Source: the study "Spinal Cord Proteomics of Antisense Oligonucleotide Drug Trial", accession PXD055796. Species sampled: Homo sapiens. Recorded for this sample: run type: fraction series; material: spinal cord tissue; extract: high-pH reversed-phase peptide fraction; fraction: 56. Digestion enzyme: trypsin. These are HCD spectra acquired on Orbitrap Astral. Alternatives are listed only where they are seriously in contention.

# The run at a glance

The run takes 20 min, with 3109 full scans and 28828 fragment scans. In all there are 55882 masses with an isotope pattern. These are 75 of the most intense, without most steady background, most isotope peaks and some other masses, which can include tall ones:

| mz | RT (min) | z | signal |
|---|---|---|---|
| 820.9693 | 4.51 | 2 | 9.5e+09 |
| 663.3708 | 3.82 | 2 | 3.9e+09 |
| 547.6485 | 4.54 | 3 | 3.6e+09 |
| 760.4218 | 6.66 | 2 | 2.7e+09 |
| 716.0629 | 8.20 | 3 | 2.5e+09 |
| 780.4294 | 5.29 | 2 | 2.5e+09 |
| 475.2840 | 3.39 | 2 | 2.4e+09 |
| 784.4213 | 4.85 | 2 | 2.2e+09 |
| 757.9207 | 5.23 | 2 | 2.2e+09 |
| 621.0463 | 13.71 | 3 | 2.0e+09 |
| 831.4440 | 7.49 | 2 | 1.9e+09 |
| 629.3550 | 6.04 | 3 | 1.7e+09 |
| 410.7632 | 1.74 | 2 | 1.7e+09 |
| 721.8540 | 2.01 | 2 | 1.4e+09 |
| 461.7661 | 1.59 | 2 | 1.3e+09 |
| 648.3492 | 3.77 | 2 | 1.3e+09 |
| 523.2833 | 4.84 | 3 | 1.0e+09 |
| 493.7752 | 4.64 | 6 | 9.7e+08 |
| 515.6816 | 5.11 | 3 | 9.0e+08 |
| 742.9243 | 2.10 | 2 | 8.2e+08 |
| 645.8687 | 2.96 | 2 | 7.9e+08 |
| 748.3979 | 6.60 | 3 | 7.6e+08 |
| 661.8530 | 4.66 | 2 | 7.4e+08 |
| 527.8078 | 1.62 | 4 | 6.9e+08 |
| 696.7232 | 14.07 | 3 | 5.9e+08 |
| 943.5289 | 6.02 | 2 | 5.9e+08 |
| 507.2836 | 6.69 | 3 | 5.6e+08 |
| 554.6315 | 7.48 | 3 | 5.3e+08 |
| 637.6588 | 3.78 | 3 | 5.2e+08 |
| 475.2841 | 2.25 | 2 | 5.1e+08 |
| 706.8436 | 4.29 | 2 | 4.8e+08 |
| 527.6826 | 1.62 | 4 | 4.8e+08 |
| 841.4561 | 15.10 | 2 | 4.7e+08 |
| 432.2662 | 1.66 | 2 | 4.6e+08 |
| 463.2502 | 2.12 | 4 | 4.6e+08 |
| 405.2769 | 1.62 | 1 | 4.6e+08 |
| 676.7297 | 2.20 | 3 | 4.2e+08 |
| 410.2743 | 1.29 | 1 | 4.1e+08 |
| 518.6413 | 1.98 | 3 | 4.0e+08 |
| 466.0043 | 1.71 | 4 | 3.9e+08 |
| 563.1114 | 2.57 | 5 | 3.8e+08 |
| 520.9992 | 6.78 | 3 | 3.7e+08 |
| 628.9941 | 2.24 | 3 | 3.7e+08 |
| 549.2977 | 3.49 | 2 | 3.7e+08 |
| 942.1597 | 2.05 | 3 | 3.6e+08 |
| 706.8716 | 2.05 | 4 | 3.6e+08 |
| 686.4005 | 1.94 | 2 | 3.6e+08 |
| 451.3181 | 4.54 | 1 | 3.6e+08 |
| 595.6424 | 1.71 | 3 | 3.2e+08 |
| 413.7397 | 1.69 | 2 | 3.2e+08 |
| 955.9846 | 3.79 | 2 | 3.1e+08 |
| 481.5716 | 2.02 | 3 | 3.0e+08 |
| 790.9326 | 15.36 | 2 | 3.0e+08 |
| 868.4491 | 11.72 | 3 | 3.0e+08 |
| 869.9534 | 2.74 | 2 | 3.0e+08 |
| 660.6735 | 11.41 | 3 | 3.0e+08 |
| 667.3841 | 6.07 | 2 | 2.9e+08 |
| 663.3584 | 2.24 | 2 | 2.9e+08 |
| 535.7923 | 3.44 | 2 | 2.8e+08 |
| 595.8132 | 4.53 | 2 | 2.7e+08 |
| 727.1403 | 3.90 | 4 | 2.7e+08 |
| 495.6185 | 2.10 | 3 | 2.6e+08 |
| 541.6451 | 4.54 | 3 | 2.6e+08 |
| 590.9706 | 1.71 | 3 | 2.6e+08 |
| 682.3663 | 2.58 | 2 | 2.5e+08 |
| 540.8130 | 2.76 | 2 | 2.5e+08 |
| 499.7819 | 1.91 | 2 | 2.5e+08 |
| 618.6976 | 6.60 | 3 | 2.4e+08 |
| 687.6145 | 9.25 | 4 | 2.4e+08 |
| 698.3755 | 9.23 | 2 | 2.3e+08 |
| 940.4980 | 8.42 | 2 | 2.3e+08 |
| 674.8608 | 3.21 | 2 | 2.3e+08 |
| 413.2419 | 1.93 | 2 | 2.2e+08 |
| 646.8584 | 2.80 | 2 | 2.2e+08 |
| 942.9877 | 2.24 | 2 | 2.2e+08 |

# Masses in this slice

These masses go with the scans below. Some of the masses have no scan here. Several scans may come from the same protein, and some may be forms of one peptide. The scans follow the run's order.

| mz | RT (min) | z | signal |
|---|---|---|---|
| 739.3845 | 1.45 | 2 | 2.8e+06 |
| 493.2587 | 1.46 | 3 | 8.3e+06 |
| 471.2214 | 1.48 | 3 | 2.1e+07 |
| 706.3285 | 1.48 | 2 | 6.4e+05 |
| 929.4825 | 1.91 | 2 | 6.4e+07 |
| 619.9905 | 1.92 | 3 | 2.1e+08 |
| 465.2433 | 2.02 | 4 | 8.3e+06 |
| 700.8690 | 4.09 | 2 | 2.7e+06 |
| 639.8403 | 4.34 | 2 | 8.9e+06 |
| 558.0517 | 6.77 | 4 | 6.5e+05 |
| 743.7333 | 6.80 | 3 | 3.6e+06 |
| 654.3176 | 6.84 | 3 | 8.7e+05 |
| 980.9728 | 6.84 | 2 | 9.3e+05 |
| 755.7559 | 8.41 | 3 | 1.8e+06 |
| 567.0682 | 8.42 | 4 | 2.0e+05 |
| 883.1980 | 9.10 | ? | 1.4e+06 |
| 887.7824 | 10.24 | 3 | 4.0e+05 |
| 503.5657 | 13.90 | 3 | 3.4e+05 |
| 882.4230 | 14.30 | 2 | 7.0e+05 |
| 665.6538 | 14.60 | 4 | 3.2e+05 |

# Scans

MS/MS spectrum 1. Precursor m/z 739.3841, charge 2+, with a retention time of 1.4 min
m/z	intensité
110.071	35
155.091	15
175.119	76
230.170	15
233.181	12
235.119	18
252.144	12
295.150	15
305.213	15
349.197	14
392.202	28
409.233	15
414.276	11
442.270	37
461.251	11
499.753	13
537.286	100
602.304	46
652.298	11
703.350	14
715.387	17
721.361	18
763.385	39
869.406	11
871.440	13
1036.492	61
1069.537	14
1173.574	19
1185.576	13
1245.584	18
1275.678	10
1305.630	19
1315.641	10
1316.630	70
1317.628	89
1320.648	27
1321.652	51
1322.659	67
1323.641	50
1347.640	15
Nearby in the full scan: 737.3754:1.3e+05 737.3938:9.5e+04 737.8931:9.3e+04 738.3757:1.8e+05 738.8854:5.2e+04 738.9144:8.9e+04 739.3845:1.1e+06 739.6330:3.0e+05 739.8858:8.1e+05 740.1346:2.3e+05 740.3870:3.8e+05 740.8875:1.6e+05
Peak assignments: y5 (537.286); y1 (175.119); y9 (1036.492); b2 (602.304); y7 (763.385); b1 (442.270); imm H (110.071); y3-NH3 (392.202); internal PH (235.119); b3 (715.387); whole tag (305.213); y3 (409.233); y2-NH3 (295.150); b7 (1069.537); b6^2 (499.753); a1 (414.276)
Best hit: [TMTpro]-HC[Carbamidomethyl]LPEGAPHR
Estimated confidence: 99%

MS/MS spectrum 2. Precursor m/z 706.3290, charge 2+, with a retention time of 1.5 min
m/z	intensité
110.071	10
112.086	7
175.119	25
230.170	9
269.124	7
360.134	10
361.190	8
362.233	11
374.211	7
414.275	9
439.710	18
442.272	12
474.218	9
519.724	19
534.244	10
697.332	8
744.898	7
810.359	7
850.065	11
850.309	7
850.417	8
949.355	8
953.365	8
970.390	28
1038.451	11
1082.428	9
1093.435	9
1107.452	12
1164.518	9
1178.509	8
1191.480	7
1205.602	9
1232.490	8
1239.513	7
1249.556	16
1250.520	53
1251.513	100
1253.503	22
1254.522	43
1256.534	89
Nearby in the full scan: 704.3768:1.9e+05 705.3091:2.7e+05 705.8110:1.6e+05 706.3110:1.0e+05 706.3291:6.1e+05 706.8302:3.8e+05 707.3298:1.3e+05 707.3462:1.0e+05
Peak assignments: y7 (970.390); y1 (175.119); b5^2 (519.724); b4^2 (439.710); b1 (442.272); b5 (1038.451); y4 (534.244); internal C[Carbamidomethyl]AQ (360.134); imm H (110.071); a1 (414.275); y7-NH3 (953.365); parent-H2O^2 (697.332); y6 (810.359); imm R-NH3 (112.086); y3 (374.211)
Best hit: [TMTpro]-HC[Carbamidomethyl]FEC[Carbamidomethyl]AQR
Estimated confidence: 99%

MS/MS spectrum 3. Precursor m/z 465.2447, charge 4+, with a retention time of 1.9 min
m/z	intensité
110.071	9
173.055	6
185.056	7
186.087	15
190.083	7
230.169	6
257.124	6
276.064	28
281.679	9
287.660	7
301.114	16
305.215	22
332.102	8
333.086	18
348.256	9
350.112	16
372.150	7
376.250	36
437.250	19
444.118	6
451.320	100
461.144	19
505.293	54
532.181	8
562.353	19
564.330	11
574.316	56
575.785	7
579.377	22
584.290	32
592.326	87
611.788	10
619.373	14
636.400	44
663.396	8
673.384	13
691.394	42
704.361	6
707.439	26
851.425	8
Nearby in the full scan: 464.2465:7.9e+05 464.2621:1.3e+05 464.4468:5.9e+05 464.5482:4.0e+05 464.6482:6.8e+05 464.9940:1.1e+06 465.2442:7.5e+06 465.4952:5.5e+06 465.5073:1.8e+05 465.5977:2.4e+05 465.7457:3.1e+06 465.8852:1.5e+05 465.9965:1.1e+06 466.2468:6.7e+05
Peak assignments: y1 (451.320); b3 (592.326); b3-H2O (574.316); b2 (505.293); y3 (636.400); b4 (691.394); b1 (376.250); y8^2 (584.290); internal C[Carbamidomethyl]D (276.064); y4 (707.439); whole tag (305.215); y2 (579.377); y2-NH3 (562.353); internal C[Carbamidomethyl]DGQ (461.144); internal C[Carbamidomethyl]DG (333.086); internal DGQ (301.114); internal GQ (186.087); y3-NH3 (619.373); b4-H2O (673.384); a3 (564.330); a1 (348.256); y2-NH3^2 (281.679); a4 (663.396); b5 (851.425); internal DGQA (372.150); internal DG (173.055); internal GQA (257.124)
Best hit: [TMTpro]-AESVC[Carbamidomethyl]DGQAGQK[TMTpro]
Estimated confidence: 99%

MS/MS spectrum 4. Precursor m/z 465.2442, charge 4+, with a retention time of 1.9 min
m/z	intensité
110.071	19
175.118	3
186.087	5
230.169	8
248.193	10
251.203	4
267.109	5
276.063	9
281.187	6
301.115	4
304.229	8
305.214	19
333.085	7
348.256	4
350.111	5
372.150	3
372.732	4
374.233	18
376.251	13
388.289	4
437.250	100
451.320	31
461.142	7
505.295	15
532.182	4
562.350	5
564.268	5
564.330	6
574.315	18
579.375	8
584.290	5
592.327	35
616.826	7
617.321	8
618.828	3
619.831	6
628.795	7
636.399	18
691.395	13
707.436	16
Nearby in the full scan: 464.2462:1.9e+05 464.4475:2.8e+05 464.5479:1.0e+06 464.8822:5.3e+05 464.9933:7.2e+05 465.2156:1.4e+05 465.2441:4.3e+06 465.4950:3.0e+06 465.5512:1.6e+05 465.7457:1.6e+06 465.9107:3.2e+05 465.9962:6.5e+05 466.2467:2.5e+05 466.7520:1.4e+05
The same precursor as scan 3 and at about the same time. The peaks in common include scan 3's b2, b3, b4, y1, y2, y3, y4 and y8^2.
Peak assignments: b3 (592.327); y1 (451.320); whole tag (305.214); b3-H2O (574.315); y3 (636.399); y4 (707.436); b2 (505.295); b1 (376.251); b4 (691.395); y2 (579.375); internal C[Carbamidomethyl]DG (333.085); internal C[Carbamidomethyl]DGQ (461.142); a3 (564.330); y8^2 (584.290); y2-NH3 (562.350); a1 (348.256); internal DGQ (301.115); internal DGQA (372.150)
Best hit: [TMTpro]-AESVC[Carbamidomethyl]DGQAGQK[TMTpro]
Estimated confidence: 99%

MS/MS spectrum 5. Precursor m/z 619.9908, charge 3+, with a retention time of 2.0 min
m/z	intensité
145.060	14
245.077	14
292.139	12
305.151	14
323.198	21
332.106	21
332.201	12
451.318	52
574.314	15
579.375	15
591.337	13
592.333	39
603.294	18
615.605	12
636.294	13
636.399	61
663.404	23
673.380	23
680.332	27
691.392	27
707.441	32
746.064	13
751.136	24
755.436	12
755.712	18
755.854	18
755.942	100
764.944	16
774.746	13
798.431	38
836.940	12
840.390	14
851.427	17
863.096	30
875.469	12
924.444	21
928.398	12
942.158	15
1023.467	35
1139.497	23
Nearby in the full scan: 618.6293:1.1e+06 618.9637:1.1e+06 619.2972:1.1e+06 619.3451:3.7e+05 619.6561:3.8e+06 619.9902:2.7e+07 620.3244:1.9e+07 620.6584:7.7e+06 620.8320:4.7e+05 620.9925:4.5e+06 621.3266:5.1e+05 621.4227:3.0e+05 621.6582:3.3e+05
The same neutral mass as scan 3, in a different charge state and at about the same time. The peaks in common include scan 3's b3, b4, b5, y1, y2, y3 and y4.
Peak assignments: y3 (636.399); y1 (451.318); b3 (592.333); b7 (1023.467); y4 (707.441); b4 (691.392); b4-H2O (673.380); b5 (851.427); y2 (579.375); b3-H2O (574.314)
Best hit: [TMTpro]-AESVC[Carbamidomethyl]DGQAGQK[TMTpro]
Estimated confidence: 99%

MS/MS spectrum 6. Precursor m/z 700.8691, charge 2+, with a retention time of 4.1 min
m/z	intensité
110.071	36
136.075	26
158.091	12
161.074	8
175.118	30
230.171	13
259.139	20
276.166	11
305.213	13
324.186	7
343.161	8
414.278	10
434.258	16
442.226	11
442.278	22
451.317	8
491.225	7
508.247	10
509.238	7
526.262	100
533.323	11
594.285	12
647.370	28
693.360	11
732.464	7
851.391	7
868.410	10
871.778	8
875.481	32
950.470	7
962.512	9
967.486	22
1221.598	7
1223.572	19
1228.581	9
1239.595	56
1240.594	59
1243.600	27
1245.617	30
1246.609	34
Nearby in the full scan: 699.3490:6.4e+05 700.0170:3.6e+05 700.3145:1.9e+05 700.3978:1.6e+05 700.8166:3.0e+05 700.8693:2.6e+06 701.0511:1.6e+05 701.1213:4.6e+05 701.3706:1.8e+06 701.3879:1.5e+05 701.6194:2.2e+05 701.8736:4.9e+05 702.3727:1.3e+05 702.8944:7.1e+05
Peak assignments: y4 (526.262); b5 (875.481); y1 (175.118); b3 (647.370); imm Y (136.075); y8 (967.486); y2-NH3 (259.139); b1 (434.258); whole tag (305.213); y1-NH3 (158.091); y2 (276.166); b2 (533.323); y7 (868.410); y4-H2O (508.247); b6 (962.512); internal NLD (343.161); y4-NH3 (509.238); y7-NH3 (851.391)
Best hit: [TMTpro]-EVNLDSYTR
Estimated confidence: 99%

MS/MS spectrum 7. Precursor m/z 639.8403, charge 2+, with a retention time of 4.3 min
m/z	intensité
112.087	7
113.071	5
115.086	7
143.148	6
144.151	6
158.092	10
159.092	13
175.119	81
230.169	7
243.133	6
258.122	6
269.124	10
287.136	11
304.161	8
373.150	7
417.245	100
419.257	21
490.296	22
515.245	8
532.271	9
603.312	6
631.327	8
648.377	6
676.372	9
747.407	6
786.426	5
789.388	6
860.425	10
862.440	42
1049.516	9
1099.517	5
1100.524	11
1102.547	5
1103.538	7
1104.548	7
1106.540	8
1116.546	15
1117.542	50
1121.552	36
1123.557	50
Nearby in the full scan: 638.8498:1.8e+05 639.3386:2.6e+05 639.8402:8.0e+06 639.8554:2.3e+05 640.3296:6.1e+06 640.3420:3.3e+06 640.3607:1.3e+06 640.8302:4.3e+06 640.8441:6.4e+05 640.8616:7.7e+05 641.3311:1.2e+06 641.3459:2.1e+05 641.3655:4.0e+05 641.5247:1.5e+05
Peak assignments: y3 (417.245); y1 (175.119); b5 (862.440); b2 (490.296); b1 (419.257); imm W (159.092); y2-NH3 (287.136); y1-NH3 (158.092); y7 (860.425); b3 (676.372); y4 (532.271); y2 (304.161); y4-NH3 (515.245); parent-NH3^2 (631.327); imm R-NH3 (112.087); internal WAD (373.150); internal IE (243.133); a3 (648.377); y5 (603.312); y6 (789.388); internal AW (258.122); b4 (747.407)
Best hit: [TMTpro]-NAWADIER
Estimated confidence: 99%

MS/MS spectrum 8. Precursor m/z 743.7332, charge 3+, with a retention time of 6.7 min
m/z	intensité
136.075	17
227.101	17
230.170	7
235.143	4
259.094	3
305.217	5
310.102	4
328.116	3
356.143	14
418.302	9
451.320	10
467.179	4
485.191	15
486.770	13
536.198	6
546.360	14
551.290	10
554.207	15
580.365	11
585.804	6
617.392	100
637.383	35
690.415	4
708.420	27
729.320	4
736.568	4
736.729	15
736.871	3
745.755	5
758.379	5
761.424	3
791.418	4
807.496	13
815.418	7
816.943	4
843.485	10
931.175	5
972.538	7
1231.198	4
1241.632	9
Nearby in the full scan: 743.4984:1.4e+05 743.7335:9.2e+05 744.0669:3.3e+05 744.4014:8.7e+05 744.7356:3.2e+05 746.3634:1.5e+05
Peak assignments: b4 (617.392); y3 (637.383); y4 (708.420); imm Y (136.075); internal PE (227.101); internal PEEE (485.191); b3 (546.360); internal PEE (356.143); y5 (807.496); y2 (580.365); b6 (843.485); y1 (451.320); b1 (418.302); b10-H2O (1241.632); b7 (972.538); whole tag (305.217); y11^2 (758.379); y4-H2O (690.415); internal EE (259.094)
Best hit: [TMTpro]-LGAAPEEESAYVAGEK[TMTpro]
Estimated confidence: 99%

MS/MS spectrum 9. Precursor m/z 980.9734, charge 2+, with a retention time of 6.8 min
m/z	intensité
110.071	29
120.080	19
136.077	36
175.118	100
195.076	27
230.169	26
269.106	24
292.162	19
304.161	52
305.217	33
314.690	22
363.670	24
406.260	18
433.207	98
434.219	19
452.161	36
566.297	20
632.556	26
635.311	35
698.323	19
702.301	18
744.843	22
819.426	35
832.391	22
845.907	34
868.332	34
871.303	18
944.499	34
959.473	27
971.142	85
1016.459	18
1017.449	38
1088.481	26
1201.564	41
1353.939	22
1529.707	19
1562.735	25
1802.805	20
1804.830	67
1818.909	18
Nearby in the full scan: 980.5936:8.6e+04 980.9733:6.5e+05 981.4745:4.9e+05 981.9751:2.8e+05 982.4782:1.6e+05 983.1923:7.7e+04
Peak assignments: y1 (175.118); y3 (433.207); y2 (304.161); b7 (1201.564); b5 (1017.449); imm Y (136.077); internal C[Carbamidomethyl]YQ (452.161); y8 (944.499); whole tag (305.217); b6 (1088.481); b2 (566.297); y11^2 (698.323); b1 (406.260)
Best hit: [TMTpro]-TC[Carbamidomethyl]C[Carbamidomethyl]YQALLVDEER
Estimated confidence: 99%

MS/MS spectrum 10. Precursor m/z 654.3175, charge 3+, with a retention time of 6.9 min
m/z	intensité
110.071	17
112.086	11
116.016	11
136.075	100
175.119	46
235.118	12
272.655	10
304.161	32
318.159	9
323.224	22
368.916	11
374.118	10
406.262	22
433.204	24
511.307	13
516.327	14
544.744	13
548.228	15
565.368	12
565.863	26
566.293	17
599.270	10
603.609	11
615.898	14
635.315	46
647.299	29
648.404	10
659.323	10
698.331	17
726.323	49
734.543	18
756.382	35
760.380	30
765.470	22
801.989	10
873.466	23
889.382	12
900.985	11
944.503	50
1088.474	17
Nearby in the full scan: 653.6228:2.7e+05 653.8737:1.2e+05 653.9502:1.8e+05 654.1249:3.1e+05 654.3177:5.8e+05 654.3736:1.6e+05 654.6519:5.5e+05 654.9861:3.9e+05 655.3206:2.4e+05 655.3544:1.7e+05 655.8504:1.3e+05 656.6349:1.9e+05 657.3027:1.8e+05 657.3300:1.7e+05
Same neutral mass as scan 9, in a different charge state and at about the same time. Shared peaks include scan 9's b1, b2, b6, y1, y2, y3, y8 and y11^2.
Peak assignments: imm Y (136.075); y8 (944.503); b3 (726.323); y1 (175.119); y2 (304.161); y6 (760.380); y5 (647.299); y3 (433.204); y7 (873.466); b1 (406.262); b2 (566.293); y11^2 (698.331); b6 (1088.474); y4 (548.228); b4 (889.382); imm R-NH3 (112.086); internal DEE (374.118)
Best hit: [TMTpro]-TC[Carbamidomethyl]C[Carbamidomethyl]YQALLVDEER
Estimated confidence: 99%

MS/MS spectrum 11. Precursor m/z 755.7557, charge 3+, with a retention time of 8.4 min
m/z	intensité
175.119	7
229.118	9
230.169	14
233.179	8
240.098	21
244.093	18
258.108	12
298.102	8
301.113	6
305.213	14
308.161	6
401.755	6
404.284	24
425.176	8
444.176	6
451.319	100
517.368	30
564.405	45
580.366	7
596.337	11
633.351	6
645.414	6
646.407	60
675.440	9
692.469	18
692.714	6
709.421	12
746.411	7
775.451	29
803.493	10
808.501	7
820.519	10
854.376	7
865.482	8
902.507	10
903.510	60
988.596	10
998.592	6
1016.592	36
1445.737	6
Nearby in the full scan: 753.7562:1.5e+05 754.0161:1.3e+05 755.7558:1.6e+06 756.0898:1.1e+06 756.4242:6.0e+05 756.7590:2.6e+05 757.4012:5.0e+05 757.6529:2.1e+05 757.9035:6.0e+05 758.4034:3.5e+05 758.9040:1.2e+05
Peak assignments: y1 (451.319); b5 (903.510); b3 (646.407); y2 (564.405); b6 (1016.592); b2 (517.368); b4 (775.451); b1 (404.284); internal EQ-H2O (240.098); internal NE (244.093); y3 (692.469); whole tag (305.213); internal EQ (258.108); a6 (988.596); y4 (820.519); y4-NH3 (803.493); y3-NH3 (675.440); b6-H2O (998.592); b10 (1445.737); internal NEG (301.113)
Best hit: [TMTpro]-VLEEQINEGEQQLK[TMTpro]
Estimated confidence: 99%

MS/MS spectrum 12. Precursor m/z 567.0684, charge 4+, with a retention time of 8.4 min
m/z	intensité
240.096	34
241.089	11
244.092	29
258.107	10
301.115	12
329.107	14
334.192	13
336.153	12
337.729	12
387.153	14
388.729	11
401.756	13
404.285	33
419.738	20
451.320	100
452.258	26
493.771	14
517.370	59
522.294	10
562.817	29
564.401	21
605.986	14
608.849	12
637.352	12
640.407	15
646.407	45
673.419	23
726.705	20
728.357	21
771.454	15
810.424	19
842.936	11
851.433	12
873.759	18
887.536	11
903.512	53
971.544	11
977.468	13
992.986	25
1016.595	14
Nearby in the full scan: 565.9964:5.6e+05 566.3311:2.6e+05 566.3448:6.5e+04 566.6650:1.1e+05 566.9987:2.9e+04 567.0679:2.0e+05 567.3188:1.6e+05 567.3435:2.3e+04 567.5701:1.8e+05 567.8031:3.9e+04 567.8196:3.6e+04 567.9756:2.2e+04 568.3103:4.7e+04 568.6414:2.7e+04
Same neutral mass as scan 11, in a different charge state and at about the same time. Shared peaks include that scan's b1, b2, b3, b5, b6, y1 and y2.
Peak assignments: y1 (451.320); b2 (517.370); b5 (903.512); b3 (646.407); internal EQ-H2O (240.096); b1 (404.285); internal NE (244.092); parent-NH3^4 (562.817); y2 (564.401); y11^2 (810.424); b6 (1016.595); internal EEQ (387.153); internal NEG (301.115); internal EQ (258.107)
Best hit: [TMTpro]-VLEEQINEGEQQLK[TMTpro]
Estimated confidence: 99%

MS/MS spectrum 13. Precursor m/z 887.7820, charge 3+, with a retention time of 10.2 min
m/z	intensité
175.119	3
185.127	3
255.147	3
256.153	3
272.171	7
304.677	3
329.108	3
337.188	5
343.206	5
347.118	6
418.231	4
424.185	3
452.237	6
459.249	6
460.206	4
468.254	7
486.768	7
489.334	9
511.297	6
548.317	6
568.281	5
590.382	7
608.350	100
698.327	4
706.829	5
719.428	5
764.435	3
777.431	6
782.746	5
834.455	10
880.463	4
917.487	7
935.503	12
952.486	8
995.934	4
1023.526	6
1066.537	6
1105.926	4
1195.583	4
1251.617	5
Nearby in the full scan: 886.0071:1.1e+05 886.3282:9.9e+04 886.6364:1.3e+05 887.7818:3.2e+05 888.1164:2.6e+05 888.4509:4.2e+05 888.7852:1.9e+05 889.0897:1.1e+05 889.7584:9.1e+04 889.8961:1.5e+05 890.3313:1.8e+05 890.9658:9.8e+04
Peak assignments: y6 (608.350); b6 (935.503); b5 (834.455); b2 (489.334); y10 (952.486); b6-H2O (917.487); y2 (272.171); b3 (590.382); internal SSGD (347.118); b7 (1066.537); y11 (1023.526); y5 (511.297); b4 (719.428); y3 (343.206); internal PPAA (337.188); y5^2 (256.153); y2-NH3 (255.147); y1 (175.119); y6^2 (304.677); internal LA (185.127)
Best hit: [TMTpro]-ALTEDTMSSGDLLAATGDPPAAPR
Estimated confidence: 99%

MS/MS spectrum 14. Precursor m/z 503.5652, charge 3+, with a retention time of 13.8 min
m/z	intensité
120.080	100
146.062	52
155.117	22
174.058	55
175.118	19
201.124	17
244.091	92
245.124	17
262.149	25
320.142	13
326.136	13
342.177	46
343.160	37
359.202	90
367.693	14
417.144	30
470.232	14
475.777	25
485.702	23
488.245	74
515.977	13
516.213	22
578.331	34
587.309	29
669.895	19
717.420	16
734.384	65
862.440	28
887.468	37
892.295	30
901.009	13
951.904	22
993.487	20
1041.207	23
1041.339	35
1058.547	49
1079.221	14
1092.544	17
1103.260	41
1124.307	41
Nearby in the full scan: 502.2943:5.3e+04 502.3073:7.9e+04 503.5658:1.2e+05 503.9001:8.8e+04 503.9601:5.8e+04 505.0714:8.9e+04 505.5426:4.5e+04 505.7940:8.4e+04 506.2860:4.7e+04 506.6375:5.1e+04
Peak assignments: imm F (120.080); internal DQ (244.091); y3 (359.202); y4 (488.245); y6 (734.384); b1 (174.058); a1 (146.062); y3-NH3 (342.177); internal DQV (343.160); b3 (417.144); y5 (587.309); y7 (862.440); y2 (262.149); b4 (516.213); y8 (993.487); y1 (175.118); y2-NH3 (245.124); y9 (1092.544); y6^2 (367.693); y4-H2O (470.232)
Best hit: [Acetyl]-MDQVMQFVEPSR
Estimated confidence: 99%

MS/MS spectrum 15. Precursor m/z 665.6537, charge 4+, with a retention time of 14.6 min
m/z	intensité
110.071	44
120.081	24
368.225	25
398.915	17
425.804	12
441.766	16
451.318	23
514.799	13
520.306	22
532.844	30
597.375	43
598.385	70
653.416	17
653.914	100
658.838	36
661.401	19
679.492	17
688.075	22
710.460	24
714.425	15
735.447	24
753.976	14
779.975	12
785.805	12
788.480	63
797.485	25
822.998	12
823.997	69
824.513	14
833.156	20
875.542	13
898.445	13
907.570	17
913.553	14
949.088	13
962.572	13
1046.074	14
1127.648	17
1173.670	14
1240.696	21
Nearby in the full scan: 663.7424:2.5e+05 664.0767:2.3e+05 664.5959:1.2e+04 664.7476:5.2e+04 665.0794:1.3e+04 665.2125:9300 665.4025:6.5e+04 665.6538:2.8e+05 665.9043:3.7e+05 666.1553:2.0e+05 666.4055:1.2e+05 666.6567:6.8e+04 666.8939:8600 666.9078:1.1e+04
Peak assignments: b6^2 (653.914); y2 (598.385); b10-H2O^2 (823.997); b9-H2O^2 (788.480); imm H (110.071); b5^2 (597.375); b4^2 (532.844); b9^2 (797.485); y3^2 (368.225); imm F (120.081); b7^2 (710.460); y3 (735.447); y1 (451.318); b13^3 (688.075); y8 (1240.696); parent-NH3^4 (661.401); y4^2 (441.766); b8^2 (753.976); b2^2 (425.804)
Best hit: [TMTpro]-LK[TMTpro]VDELISSAIFHFK[TMTpro]
Estimated confidence: 99%

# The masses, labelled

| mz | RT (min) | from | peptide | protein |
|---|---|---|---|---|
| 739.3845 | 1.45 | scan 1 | [TMTpro]-HC[Carbamidomethyl]LPEGAPHR | NID2 |
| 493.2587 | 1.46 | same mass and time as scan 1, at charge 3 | [TMTpro]-HC[Carbamidomethyl]LPEGAPHR | NID2 |
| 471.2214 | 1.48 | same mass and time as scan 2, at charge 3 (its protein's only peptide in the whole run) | [TMTpro]-HC[Carbamidomethyl]FEC[Carbamidomethyl]AQR | AGFG2 (rests on one peptide) |
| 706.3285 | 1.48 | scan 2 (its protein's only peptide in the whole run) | [TMTpro]-HC[Carbamidomethyl]FEC[Carbamidomethyl]AQR | AGFG2 (rests on one peptide) |
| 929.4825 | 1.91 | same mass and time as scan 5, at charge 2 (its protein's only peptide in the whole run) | [TMTpro]-AESVC[Carbamidomethyl]DGQAGQK[TMTpro] | BCAS1 (rests on one peptide) |
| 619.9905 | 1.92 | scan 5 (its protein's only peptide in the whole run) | [TMTpro]-AESVC[Carbamidomethyl]DGQAGQK[TMTpro] | BCAS1 (rests on one peptide) |
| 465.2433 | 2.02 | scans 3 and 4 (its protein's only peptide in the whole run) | [TMTpro]-AESVC[Carbamidomethyl]DGQAGQK[TMTpro] | BCAS1 (rests on one peptide) |
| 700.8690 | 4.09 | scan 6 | [TMTpro]-EVNLDSYTR | RGS3 |
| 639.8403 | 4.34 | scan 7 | [TMTpro]-NAWADIER | SNX4 |
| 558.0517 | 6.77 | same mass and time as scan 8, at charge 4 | [TMTpro]-LGAAPEEESAYVAGEK[TMTpro] | NSFL1C |
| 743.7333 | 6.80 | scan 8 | [TMTpro]-LGAAPEEESAYVAGEK[TMTpro] | NSFL1C |
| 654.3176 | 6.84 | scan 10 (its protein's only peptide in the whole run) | [TMTpro]-TC[Carbamidomethyl]C[Carbamidomethyl]YQALLVDEER | SEMA3B (rests on one peptide) |
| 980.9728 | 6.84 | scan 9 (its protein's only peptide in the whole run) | [TMTpro]-TC[Carbamidomethyl]C[Carbamidomethyl]YQALLVDEER | SEMA3B (rests on one peptide) |
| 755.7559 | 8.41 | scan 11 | [TMTpro]-VLEEQINEGEQQLK[TMTpro] | SNX4 |
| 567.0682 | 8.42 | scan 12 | [TMTpro]-VLEEQINEGEQQLK[TMTpro] | SNX4 |
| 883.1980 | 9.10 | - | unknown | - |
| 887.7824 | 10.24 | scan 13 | [TMTpro]-ALTEDTMSSGDLLAATGDPPAAPR | RGS3 |
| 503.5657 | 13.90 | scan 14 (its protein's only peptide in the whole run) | [Acetyl]-MDQVMQFVEPSR | SEC61G (rests on one peptide) |
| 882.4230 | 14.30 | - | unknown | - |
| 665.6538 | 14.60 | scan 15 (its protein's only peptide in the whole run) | [TMTpro]-LK[TMTpro]VDELISSAIFHFK[TMTpro] | IFIT5 (rests on one peptide) |

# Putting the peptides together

- Scans 6 and 13: 2 peptides of Regulator of G-protein signaling 3 (RGS3, P49796). These scans cover residues 828-851 and 1137-1145 of its 1198 residues.
- Scans 7, 11 and 12: 2 peptides of Sorting nexin-4 (SNX4, O95219). These scans cover residues 377-390 and 402-409 of its 450 residues.